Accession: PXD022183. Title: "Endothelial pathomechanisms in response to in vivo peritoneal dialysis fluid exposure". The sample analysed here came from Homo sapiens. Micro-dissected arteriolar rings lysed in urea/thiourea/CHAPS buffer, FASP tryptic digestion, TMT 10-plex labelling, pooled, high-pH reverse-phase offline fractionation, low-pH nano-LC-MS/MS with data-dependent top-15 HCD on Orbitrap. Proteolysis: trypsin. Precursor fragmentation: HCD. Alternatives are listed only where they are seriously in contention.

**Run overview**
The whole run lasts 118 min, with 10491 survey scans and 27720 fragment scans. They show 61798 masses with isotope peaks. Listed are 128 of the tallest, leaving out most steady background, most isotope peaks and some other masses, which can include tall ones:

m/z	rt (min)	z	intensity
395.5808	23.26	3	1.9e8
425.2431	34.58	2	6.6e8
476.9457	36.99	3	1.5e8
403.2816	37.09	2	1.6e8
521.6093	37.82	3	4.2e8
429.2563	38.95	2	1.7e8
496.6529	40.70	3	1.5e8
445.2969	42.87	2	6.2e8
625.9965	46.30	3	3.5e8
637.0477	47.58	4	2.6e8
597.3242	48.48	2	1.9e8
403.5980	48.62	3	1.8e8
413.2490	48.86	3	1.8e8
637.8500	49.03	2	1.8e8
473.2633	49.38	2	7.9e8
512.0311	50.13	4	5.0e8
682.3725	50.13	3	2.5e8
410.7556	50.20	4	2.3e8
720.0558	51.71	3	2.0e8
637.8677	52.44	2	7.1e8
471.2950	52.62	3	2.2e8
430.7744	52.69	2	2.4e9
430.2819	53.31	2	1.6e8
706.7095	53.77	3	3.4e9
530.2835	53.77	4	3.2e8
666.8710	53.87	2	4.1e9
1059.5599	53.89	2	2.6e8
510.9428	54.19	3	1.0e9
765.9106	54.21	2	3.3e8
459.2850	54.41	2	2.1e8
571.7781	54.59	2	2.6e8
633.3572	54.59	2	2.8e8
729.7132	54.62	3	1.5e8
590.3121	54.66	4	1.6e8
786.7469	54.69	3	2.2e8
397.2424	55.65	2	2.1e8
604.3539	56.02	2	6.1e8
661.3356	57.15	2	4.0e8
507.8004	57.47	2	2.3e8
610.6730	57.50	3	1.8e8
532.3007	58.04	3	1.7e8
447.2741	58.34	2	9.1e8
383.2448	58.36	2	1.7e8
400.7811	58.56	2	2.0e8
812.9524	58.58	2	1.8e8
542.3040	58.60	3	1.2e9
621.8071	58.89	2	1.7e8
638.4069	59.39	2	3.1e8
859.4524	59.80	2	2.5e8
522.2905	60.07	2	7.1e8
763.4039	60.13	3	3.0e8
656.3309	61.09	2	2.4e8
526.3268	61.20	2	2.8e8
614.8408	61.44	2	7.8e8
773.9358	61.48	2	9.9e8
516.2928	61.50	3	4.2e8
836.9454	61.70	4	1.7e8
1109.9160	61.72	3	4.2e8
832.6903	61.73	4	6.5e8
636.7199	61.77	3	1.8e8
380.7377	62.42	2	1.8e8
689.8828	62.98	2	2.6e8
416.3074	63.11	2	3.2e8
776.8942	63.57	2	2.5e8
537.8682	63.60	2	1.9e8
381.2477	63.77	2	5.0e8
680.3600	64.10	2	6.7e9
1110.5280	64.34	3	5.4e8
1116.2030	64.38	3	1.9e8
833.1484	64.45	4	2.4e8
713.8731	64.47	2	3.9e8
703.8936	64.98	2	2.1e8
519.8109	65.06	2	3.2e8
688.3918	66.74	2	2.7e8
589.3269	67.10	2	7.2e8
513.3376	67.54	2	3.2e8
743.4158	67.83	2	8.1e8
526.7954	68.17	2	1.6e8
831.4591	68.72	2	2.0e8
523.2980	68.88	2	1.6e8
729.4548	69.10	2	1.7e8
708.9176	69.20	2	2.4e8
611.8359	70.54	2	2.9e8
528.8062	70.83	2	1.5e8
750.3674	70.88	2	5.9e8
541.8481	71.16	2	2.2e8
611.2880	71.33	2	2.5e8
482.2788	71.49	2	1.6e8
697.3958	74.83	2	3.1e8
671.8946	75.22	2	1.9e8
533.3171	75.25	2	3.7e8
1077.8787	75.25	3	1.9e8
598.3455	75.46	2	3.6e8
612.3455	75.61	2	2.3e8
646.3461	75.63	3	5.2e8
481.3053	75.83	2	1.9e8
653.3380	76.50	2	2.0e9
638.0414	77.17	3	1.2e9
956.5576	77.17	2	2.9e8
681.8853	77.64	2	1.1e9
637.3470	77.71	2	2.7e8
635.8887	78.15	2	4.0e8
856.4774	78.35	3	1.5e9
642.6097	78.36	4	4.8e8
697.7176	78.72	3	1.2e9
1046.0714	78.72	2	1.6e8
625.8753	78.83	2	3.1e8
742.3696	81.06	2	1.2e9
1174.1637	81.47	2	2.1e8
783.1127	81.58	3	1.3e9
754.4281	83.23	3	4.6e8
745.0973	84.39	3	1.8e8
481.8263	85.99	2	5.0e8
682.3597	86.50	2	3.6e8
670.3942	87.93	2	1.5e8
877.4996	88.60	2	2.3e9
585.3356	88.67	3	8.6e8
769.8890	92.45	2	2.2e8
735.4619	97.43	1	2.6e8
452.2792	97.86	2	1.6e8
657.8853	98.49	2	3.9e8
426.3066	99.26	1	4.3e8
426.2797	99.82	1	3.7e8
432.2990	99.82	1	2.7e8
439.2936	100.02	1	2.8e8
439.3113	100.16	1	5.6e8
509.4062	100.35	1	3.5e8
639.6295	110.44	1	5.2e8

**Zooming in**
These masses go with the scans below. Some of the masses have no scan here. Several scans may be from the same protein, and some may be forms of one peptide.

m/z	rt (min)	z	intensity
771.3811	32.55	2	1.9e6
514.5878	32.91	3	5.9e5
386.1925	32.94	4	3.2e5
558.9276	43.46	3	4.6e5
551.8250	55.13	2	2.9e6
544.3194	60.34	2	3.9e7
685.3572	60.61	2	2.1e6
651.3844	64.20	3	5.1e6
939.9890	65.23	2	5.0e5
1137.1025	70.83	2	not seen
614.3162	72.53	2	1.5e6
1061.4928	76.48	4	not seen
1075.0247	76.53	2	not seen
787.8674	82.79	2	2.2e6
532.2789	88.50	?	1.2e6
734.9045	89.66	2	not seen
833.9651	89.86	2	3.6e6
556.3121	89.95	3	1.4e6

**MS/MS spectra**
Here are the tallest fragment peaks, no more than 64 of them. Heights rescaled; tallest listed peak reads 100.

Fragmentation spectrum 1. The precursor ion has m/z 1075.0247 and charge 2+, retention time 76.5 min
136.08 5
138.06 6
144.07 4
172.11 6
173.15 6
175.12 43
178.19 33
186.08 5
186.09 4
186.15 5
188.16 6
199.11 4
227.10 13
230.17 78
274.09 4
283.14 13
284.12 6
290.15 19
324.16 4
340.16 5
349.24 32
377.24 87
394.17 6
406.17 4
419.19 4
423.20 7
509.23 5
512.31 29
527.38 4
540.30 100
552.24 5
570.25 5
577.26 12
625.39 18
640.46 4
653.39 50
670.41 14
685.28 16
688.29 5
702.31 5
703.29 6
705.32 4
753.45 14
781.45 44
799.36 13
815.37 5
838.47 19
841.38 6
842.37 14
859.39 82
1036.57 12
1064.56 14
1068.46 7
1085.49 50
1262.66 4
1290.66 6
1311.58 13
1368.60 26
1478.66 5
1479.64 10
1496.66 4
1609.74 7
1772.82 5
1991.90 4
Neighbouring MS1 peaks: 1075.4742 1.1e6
Top hit: [+229.1629]-FYLQGPEPEPGQGTEDR [99%]
Fragment matches:
imm(Y) 136.08
y1 175.12
int. QG 186.09
int. PE-CO 199.11
int. PE 227.10
whole tag 230.17
int. QGP 283.14
int. GPE 284.12
y2 290.15
int. PEP 324.16
int. PGQG 340.16
a1 349.24
b1 377.24
y3 419.19
int. PEPGQ 509.23
a2 512.31
b2 540.30
int. PGQGTE 570.25
y5 577.26
a3 625.39
b3 653.39
y6-NH3 688.29
y6 705.32
a4 753.45
b4 781.45
b5 838.47
y8-H2O 841.38
y8-NH3 842.37
y8 859.39
a7 1036.57
b7 1064.56
y10-NH3 1068.46
y10 1085.49
a9 1262.66
b9 1290.66
y12 1311.58
y13 1368.60
y14-H2O 1478.66
y14-NH3 1479.64
y14 1496.66
y15 1609.74
y16 1772.82

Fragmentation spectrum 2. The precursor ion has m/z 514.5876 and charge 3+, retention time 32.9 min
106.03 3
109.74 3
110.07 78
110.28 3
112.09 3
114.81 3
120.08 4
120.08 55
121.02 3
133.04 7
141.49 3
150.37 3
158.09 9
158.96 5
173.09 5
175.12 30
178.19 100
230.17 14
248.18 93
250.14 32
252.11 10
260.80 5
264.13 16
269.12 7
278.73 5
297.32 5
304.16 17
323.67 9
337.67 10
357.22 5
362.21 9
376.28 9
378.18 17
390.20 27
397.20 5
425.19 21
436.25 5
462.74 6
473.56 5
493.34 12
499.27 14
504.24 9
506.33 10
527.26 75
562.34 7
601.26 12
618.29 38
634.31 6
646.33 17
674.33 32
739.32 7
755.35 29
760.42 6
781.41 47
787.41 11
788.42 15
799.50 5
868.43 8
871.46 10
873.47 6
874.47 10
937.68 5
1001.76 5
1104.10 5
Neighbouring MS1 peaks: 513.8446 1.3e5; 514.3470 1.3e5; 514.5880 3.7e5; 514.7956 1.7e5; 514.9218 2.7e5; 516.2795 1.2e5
Top hit: [+229.1629]-C[+57.0215]HFIHNAEER [99%]
Fragment matches:
imm(H) 110.07
imm(R-NH3) 112.09
imm(F) 120.08
imm(C(cam)) 133.04
y1-NH3 158.09
y1 175.12
whole tag 230.17
int. HN 252.11
b2^2+ 264.13
y2 304.16
b3^2+ 337.67
a1 362.21
y6^2+ 378.18
b1 390.20
b5^2+ 462.74
a2 499.27
y4 504.24
b2 527.26
y5-NH3 601.26
y5 618.29
a3 646.33
b3 674.33
y6 755.35
b4 787.41
y7 868.43

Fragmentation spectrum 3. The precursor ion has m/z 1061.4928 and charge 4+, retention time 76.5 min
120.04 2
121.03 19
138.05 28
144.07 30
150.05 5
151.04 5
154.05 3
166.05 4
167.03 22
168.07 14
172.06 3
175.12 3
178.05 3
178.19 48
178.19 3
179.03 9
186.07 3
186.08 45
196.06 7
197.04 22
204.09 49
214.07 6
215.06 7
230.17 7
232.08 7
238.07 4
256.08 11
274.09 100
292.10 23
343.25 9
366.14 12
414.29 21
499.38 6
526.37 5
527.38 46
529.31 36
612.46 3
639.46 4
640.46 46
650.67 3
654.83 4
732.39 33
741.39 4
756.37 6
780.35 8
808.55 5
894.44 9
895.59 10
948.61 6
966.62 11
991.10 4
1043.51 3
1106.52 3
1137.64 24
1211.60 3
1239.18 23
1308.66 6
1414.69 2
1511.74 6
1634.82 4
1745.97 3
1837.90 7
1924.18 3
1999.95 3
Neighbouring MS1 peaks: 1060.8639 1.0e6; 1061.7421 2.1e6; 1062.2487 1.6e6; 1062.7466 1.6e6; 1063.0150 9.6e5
Top hit: [+229.1629]-LAILPASAPPATSNPDPAVSR with O-linked sugar of composition HexNAc3Hex3NeuAc3 (+1968.683 Da); the site is not settled [90%]
Fragment matches:
HexNAc fragment oxonium 138.05
HexNAc fragment oxonium 144.07
HexNAc-2H2O oxonium 168.07
y1 175.12
HexNAc-H2O oxonium 186.08
HexNAc oxonium 204.09
whole tag 230.17
NeuAc-H2O oxonium 274.09
NeuAc oxonium 292.10
b1 343.25
HexHexNAc oxonium 366.14
b2 414.29
a3 499.38
b3 527.38
y5 529.31
a4 612.46
b4 640.46
y13^2+ 654.83
y7 741.39
b6 808.55
b7 895.59
b8-H2O 948.61
b8 966.62
y10 1043.51
Y0^2+ 1137.64
y12 1211.60
Y1^2+ 1239.18
y13 1308.66
y17 1634.82
b16 1745.97

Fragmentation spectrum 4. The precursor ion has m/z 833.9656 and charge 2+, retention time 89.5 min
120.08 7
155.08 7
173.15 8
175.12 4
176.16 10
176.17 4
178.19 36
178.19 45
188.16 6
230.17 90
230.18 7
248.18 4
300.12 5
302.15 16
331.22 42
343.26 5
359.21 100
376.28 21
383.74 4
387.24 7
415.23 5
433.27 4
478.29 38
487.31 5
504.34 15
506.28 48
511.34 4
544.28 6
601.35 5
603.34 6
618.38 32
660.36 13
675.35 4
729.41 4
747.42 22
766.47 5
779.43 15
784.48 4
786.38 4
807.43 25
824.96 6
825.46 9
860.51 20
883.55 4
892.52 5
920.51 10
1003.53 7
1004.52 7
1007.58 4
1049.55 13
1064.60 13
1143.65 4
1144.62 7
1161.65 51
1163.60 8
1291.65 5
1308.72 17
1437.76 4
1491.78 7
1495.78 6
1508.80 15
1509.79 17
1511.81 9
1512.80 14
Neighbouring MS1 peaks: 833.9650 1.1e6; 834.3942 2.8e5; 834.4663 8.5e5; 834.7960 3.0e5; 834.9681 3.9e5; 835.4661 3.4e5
Top hit: [+229.1629]-EFPGFLENQK[+229.1629] [99%]
Fragment matches:
imm(F) 120.08
int. PG 155.08
whole tag 230.17
int. FPG 302.15
a1 331.22
b1 359.21
y1 376.28
int. PGFL 415.23
a2 478.29
y2-NH3 487.31
y2 504.34
b2 506.28
int. PGFLE 544.28
y3-NH3 601.35
b3 603.34
y3 618.38
b4 660.36
y4-H2O 729.41
y4 747.42
a5 779.43
b5 807.43
p-H2O^2+ 824.96
p-NH3^2+ 825.46
y5 860.51
a6 892.52
b6 920.51
y6 1007.58
b7 1049.55
y7 1064.60
y8-H2O 1143.65
y8-NH3 1144.62
y8 1161.65
b8 1163.60
b9 1291.65
y9 1308.72

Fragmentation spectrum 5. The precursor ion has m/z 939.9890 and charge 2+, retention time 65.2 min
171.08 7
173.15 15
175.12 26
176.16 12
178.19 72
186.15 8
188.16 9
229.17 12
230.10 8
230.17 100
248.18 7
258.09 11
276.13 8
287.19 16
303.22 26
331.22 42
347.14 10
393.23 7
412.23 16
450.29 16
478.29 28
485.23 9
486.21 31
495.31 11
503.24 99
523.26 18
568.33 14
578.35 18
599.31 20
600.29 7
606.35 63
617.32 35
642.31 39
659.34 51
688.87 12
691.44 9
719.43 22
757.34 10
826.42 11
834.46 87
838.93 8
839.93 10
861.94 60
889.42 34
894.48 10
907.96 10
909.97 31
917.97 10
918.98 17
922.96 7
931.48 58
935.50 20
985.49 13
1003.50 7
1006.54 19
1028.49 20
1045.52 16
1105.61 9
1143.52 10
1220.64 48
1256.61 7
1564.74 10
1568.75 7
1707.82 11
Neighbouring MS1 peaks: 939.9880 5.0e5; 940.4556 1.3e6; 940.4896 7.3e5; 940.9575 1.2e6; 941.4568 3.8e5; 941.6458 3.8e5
Top hit: [+229.1629]-TFQLDTAVDRPC[+57.0215]AR [99%]
Fragment matches:
y1 175.12
int. PC[+57.0215]-CO 230.10
whole tag 230.17
int. PC[+57.0215] 258.09
int. FQ 276.13
a1 303.22
b1 331.22
a2 450.29
b2 478.29
y4-H2O 485.23
y4-NH3 486.21
y4 503.24
y9^2+ 523.26
a3 578.35
b3 606.35
y5-NH3 642.31
y5 659.34
b10^2+ 688.87
a4 691.44
b4 719.43
y6-NH3 757.34
b5 834.46
p-NH3^2+ 931.48
b6 935.50
b7 1006.54
y9-NH3 1028.49
y9 1045.52
b8 1105.61
y10-NH3 1143.52
b9 1220.64
y11-NH3 1256.61

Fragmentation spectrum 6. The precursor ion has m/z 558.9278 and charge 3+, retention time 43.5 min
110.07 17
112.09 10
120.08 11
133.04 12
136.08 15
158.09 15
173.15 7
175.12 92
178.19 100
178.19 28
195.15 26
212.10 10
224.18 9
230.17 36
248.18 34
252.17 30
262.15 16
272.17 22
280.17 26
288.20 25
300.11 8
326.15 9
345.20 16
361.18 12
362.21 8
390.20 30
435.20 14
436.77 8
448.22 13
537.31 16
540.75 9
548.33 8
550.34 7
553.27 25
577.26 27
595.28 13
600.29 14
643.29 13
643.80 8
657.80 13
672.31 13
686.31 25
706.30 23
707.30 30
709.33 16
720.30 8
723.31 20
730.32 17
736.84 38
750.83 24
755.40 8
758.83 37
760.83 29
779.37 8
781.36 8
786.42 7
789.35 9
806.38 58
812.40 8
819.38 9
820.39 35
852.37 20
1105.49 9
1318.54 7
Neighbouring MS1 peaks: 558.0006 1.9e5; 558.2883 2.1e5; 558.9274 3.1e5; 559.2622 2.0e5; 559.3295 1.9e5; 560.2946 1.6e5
Top hit: [+229.1629]-C[+57.0215]YC[+57.0215]RPNFSGER [99%]
Fragment matches:
imm(R-NH3) 112.09
imm(F) 120.08
imm(C(cam)) 133.04
imm(Y) 136.08
y1-NH3 158.09
y1 175.12
whole tag 230.17
y3 361.18
a1 362.21
b1 390.20
b4^2+ 435.20
y4 448.22
b6^2+ 540.75
b2 553.27
int. YC[+57.0215]RP 577.26
y5 595.28
y10^2+ 643.29
b8^2+ 657.80
b9^2+ 686.31
y6 709.33
b10^2+ 750.83
y7-NH3 789.35
y7 806.38
b4-NH3 852.37
y9-NH3 1105.49

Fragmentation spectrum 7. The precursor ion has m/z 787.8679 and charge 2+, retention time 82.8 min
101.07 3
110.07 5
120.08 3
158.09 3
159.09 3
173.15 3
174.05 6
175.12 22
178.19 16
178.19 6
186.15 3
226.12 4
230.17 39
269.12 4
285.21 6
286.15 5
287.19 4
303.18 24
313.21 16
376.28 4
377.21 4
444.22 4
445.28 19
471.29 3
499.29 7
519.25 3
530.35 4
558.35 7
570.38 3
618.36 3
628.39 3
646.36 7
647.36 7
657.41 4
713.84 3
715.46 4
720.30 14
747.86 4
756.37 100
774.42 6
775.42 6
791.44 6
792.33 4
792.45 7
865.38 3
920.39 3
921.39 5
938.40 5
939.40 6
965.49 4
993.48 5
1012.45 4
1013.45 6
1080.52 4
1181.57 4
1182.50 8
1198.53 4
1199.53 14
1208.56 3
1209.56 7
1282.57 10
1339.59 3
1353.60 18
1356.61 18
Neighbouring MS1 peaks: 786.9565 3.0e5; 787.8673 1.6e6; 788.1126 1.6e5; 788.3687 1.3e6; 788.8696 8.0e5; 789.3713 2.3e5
Top hit: [+229.1629]-M[+15.9949]WFQW[+31.9898]SEQR [90%]
Fragment matches:
imm(Q) 101.07
imm(F) 120.08
y1-NH3 158.09
imm(W) 159.09
y1 175.12
whole tag 230.17
y2-NH3 286.15
y2 303.18
b1 377.21
b2-CH4SO 499.29
y4 519.25
b3-CH4SO 646.36
y5-NH3 720.30
b4-CH4SO 774.42
y6 865.38
y7 1012.45
y8 1198.53
b7-CH4SO 1208.56

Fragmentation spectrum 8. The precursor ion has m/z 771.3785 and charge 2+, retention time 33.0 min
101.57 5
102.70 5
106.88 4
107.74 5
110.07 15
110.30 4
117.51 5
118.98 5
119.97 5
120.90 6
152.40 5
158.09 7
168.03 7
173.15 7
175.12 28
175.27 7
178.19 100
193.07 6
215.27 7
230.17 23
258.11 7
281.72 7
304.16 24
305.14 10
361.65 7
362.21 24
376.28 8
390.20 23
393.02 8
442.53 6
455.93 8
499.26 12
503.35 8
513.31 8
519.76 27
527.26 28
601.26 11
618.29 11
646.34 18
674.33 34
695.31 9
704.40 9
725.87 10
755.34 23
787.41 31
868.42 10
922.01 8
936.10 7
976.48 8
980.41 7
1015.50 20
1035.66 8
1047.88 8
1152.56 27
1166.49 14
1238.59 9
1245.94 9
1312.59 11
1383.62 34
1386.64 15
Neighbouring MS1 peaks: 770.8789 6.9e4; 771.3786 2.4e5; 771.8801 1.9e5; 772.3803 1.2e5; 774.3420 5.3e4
The same neutral mass as scan 2, at another charge and at about the same time. The peaks in common include that scan's b2, b3, b4, y1, y2, y5, y6 and y7.
Top hit: [+229.1629]-C[+57.0215]HFIHNAEER [99%]
Fragment matches:
imm(H) 110.07
y1-NH3 158.09
y1 175.12
whole tag 230.17
y2 304.16
a1 362.21
b1 390.20
a2 499.26
b6^2+ 519.76
b2 527.26
y5-NH3 601.26
y5 618.29
a3 646.34
b3 674.33
y6 755.34
b4 787.41
y7 868.42
y8 1015.50
y9 1152.56
b8 1238.59

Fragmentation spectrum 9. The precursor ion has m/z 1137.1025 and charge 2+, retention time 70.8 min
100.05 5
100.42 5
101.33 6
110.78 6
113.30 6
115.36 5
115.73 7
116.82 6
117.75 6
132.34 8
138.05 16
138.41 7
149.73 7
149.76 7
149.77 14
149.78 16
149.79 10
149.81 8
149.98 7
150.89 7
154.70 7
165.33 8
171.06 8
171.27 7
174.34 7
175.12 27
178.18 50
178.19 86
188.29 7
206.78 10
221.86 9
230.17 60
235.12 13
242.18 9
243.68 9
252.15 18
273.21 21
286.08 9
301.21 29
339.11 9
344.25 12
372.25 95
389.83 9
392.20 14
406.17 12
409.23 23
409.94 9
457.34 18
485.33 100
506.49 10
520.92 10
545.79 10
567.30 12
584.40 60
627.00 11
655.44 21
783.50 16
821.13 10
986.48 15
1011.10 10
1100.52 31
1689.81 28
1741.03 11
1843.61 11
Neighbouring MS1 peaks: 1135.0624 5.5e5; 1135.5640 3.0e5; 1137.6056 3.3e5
Top hit: [+229.1629]-AALVAQNYINYQQGTPHR [99%]
Fragment matches:
y1 175.12
whole tag 230.17
int. PH 235.12
a1 273.21
b1 301.21
a2 344.25
b2 372.25
y3-NH3 392.20
int. QNY 406.17
y3 409.23
a3 457.34
b3 485.33
y5 567.30
b4 584.40
b5 655.44
b6 783.50
y8 986.48
y9 1100.52
y14 1689.81

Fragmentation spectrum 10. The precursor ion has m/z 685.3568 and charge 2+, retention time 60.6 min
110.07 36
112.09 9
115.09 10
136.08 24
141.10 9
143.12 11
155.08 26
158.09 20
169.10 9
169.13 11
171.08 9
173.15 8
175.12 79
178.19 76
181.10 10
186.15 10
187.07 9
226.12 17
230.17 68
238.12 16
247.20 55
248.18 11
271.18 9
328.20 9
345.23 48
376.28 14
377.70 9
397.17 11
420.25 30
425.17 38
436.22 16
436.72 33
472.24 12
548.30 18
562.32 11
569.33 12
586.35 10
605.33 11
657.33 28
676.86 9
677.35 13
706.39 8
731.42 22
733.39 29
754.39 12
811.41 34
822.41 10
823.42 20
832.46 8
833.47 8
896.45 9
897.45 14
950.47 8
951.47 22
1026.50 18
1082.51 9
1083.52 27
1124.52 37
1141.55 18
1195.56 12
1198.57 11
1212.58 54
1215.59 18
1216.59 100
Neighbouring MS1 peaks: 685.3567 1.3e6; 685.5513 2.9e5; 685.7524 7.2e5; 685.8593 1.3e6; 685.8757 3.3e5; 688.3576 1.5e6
Top hit: [+229.1629]-W[+3.9949]QGQYEGLR [90%]
Fragment matches:
imm(R-NH3) 112.09
imm(Y) 136.08
y1-NH3 158.09
y1 175.12
whole tag 230.17
y2-NH3 271.18
y3-NH3 328.20
y3 345.23
b1 420.25
b2 548.30
b3 605.33
b4 733.39
y7 822.41
b5 896.45
y8 950.47
b7 1082.51

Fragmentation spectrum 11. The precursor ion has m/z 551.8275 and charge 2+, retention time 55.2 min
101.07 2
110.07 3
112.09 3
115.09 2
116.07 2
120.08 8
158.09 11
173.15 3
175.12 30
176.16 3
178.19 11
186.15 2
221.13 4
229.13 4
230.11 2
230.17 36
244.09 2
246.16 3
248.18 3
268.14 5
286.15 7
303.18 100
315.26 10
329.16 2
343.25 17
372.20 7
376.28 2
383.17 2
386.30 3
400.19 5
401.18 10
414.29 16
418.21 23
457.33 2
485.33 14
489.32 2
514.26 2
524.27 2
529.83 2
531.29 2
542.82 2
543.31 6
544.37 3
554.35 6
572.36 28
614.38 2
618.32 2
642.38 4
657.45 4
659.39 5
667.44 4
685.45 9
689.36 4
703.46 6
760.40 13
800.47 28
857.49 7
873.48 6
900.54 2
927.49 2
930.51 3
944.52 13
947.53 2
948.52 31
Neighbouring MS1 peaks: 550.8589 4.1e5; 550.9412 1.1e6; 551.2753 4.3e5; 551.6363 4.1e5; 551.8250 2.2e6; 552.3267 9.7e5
Top hit: [+229.1629]-LAASLDGAR [99%]
Fragment matches:
imm(R-NH3) 112.09
y1-NH3 158.09
y1 175.12
y2-NH3 229.13
int. AAS 230.11
whole tag 230.17
int. DGA 244.09
y2 246.16
y3-NH3 286.15
y3 303.18
a1 315.26
b1 343.25
a2 386.30
y4-H2O 400.19
y4-NH3 401.18
b2 414.29
y4 418.21
a3 457.33
b3 485.33
y5-NH3 514.26
y5 531.29
p-H2O^2+ 542.82
p-NH3^2+ 543.31
a4 544.37
b4-H2O 554.35
b4 572.36
y6 618.32
a5 657.45
b5-H2O 667.44
b5 685.45
y7 689.36
y8 760.40
b6 800.47
b7 857.49

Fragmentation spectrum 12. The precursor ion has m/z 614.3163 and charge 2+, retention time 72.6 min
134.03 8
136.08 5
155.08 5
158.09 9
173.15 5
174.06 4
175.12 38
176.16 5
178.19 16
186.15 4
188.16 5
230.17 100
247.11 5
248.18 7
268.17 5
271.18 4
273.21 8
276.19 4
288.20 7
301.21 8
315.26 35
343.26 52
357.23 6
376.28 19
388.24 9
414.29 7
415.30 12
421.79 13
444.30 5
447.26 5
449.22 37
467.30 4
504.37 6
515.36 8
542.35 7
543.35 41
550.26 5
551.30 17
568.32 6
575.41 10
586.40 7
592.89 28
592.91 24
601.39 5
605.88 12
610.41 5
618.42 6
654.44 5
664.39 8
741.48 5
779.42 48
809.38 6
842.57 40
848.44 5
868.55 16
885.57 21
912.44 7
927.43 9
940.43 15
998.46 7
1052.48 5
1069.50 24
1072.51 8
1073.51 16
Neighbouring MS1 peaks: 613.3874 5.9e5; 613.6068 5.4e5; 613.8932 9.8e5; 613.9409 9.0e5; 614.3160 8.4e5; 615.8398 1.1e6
Top hit: no reliable match

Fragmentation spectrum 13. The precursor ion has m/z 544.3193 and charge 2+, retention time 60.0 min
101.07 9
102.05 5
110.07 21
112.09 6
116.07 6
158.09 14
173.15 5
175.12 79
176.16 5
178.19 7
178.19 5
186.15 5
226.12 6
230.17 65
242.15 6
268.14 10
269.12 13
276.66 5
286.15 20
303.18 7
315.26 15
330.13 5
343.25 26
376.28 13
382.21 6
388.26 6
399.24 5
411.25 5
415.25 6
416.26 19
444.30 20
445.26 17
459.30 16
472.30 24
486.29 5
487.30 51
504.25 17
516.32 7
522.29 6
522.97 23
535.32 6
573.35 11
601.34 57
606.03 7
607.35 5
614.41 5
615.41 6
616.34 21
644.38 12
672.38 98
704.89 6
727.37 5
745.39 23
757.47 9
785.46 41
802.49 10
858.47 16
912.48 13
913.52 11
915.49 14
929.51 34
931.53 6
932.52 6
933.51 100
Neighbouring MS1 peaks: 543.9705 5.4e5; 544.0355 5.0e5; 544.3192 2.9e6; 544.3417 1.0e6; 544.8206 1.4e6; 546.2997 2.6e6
Top hit: [+229.1629]-LEEALQR [99%]
Fragment matches:
imm(Q) 101.07
imm(E) 102.05
imm(R-NH3) 112.09
y1-NH3 158.09
y1 175.12
whole tag 230.17
int. LQ 242.15
y2-NH3 286.15
y2 303.18
a1 315.26
int. EEA 330.13
b1 343.25
y3-NH3 399.24
a2 444.30
b2 472.30
y4 487.30
p-H2O^2+ 535.32
a3 573.35
b3 601.34
y5 616.34
a4 644.38
b4 672.38
y6-H2O 727.37
y6 745.39
a5 757.47
b5 785.46
b6 913.52

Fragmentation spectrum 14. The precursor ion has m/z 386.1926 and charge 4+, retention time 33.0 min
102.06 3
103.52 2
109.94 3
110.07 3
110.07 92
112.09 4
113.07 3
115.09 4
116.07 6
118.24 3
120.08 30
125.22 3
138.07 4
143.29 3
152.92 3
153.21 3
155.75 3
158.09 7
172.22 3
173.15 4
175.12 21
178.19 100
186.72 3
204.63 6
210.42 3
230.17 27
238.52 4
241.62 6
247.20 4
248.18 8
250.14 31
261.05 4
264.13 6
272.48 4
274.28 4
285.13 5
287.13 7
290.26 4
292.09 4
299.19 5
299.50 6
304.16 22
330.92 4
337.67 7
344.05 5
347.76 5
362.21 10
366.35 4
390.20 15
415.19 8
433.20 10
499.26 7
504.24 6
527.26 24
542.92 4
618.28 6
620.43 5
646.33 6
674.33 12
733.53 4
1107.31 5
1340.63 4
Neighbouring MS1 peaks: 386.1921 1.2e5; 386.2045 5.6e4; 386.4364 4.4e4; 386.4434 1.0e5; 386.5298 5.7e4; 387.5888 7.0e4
The same neutral mass as scan 2, at another charge and at about the same time. Shared peaks include that scan's b2, b2^2+, b3, b3^2+, y1, y2, y4 and y5.
Top hit: [+229.1629]-C[+57.0215]HFIHNAEER [99%]
Fragment matches:
imm(E) 102.06
imm(H) 110.07
imm(R-NH3) 112.09
imm(F) 120.08
y1-NH3 158.09
y1 175.12
whole tag 230.17
b2^2+ 264.13
int. HF 285.13
y2-NH3 287.13
y2 304.16
b3^2+ 337.67
a1 362.21
b1 390.20
y3-H2O 415.19
y3 433.20
a2 499.26
y4 504.24
b2 527.26
y5 618.28
a3 646.33
b3 674.33

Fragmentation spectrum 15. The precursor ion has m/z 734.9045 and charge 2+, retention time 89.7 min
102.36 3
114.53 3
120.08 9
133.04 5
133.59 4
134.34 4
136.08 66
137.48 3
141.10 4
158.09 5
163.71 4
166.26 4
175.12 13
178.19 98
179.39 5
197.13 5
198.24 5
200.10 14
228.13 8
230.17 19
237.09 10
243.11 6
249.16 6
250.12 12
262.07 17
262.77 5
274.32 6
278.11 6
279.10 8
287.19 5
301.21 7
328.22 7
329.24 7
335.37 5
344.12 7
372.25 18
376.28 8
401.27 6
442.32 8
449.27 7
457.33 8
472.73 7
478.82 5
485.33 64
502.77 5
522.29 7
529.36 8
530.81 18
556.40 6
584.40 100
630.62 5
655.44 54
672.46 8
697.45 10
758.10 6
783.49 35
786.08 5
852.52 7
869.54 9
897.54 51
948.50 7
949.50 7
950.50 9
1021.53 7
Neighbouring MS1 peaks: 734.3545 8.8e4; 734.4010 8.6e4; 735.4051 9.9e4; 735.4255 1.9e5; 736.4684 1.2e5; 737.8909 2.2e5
Relative to scan 9, the neutral mass is about 804.40 Da lighter. Recurring here: that scan's b1, b2, b3, b4, b5 and b6.
Top hit: [+229.1629]-AALVAQNYINY [99%]
Fragment matches:
imm(Y) 136.08
int. AQ 200.10
int. IN 228.13
whole tag 230.17
int. QN 243.11
y2-H2O 278.11
y2-NH3 279.10
b1 301.21
b2 372.25
a3 457.33
b3 485.33
a4 556.40
b4 584.40
b5 655.44
b6 783.49
a7 869.54
b7 897.54

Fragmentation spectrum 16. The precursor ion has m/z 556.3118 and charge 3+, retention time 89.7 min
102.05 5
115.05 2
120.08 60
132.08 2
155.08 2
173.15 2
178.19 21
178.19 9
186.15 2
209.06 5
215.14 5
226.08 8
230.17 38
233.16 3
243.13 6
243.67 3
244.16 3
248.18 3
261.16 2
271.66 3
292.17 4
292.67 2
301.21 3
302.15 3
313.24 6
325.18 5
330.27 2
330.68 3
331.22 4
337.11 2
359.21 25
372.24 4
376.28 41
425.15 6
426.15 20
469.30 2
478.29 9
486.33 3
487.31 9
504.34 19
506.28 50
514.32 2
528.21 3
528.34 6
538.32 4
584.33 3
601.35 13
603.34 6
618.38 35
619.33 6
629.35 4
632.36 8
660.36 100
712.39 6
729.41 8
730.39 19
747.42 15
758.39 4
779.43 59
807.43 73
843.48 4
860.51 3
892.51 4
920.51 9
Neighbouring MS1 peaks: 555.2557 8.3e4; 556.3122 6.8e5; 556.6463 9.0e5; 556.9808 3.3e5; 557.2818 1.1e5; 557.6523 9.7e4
Same neutral mass as scan 4, at another charge and at about the same time. Recurring here: that scan's b4, b5, b6, y1, y2, y3, y4 and y5.
Top hit: [+229.1629]-EFPGFLENQK[+229.1629] [99%]
Fragment matches:
imm(E) 102.05
imm(F) 120.08
int. PG 155.08
int. LE-CO 215.14
whole tag 230.17
int. FL-CO 233.16
int. LE 243.13
y2-NH3^2+ 244.16
int. FL 261.16
int. FPG 302.15
a1 331.22
b1 359.21
y1 376.28
a2 478.29
y2-H2O 486.33
y2-NH3 487.31
y2 504.34
b2 506.28
y3-NH3 601.35
b3 603.34
y3 618.38
a4 632.36
b4 660.36
y4-H2O 729.41
y4-NH3 730.39
y4 747.42
a5 779.43
b5 807.43
y5-NH3 843.48
y5 860.51
a6 892.51
b6 920.51

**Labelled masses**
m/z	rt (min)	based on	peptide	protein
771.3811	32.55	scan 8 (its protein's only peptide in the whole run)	[+229.1629]-C[+57.0215]HFIHNAEER	ZFP36L1 (rests on one peptide)
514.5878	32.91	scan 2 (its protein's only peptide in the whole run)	[+229.1629]-C[+57.0215]HFIHNAEER	ZFP36L1 (rests on one peptide)
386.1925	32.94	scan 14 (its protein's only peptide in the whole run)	[+229.1629]-C[+57.0215]HFIHNAEER	ZFP36L1 (rests on one peptide)
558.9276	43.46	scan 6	[+229.1629]-C[+57.0215]YC[+57.0215]RPNFSGER	LAMA5
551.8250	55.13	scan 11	[+229.1629]-LAASLDGAR	LAMA5
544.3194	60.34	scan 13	[+229.1629]-LEEALQR	LAMA5 (or a close relative)
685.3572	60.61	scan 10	[+229.1629]-W[+3.9949]QGQYEGLR	LAMA5
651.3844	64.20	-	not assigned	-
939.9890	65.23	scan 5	[+229.1629]-TFQLDTAVDRPC[+57.0215]AR	LAMA5
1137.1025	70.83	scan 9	[+229.1629]-AALVAQNYINYQQGTPHR	LXN
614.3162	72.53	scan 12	not assigned	-
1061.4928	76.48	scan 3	[+229.1629]-LAILPASAPPATSNPDPAVSR and O-linked sugar of composition HexNAc3Hex3NeuAc3 (+1968.683 Da), position not fixed by the fragments	ITIH4
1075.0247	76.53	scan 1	[+229.1629]-FYLQGPEPEPGQGTEDR	LAMA5
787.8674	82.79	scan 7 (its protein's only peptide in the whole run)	[+229.1629]-M[+15.9949]WFQW[+31.9898]SEQR	SURF4 (rests on one peptide)
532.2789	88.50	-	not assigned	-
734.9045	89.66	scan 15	[+229.1629]-AALVAQNYINY	LXN
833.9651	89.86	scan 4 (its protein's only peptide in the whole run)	[+229.1629]-EFPGFLENQK[+229.1629]	S100A10 (rests on one peptide)
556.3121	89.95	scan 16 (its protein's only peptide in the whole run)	[+229.1629]-EFPGFLENQK[+229.1629]	S100A10 (rests on one peptide)

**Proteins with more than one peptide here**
- Scans 1, 5, 6, 10, 11 and 13: 6 peptides of Laminin subunit alpha-5 (LAMA5, O15230). These scans cover residues 447-457, 2409-2415, 2457-2465, 2660-2668, 2764-2780 and 2918-2931 of its 3695 residues. 1 of the peptides could also come from a close relative.
- Scans 9 and 15: 2 peptides of Latexin (LXN, Q9BS40). These scans cover residues 13-30 of its 222 residues.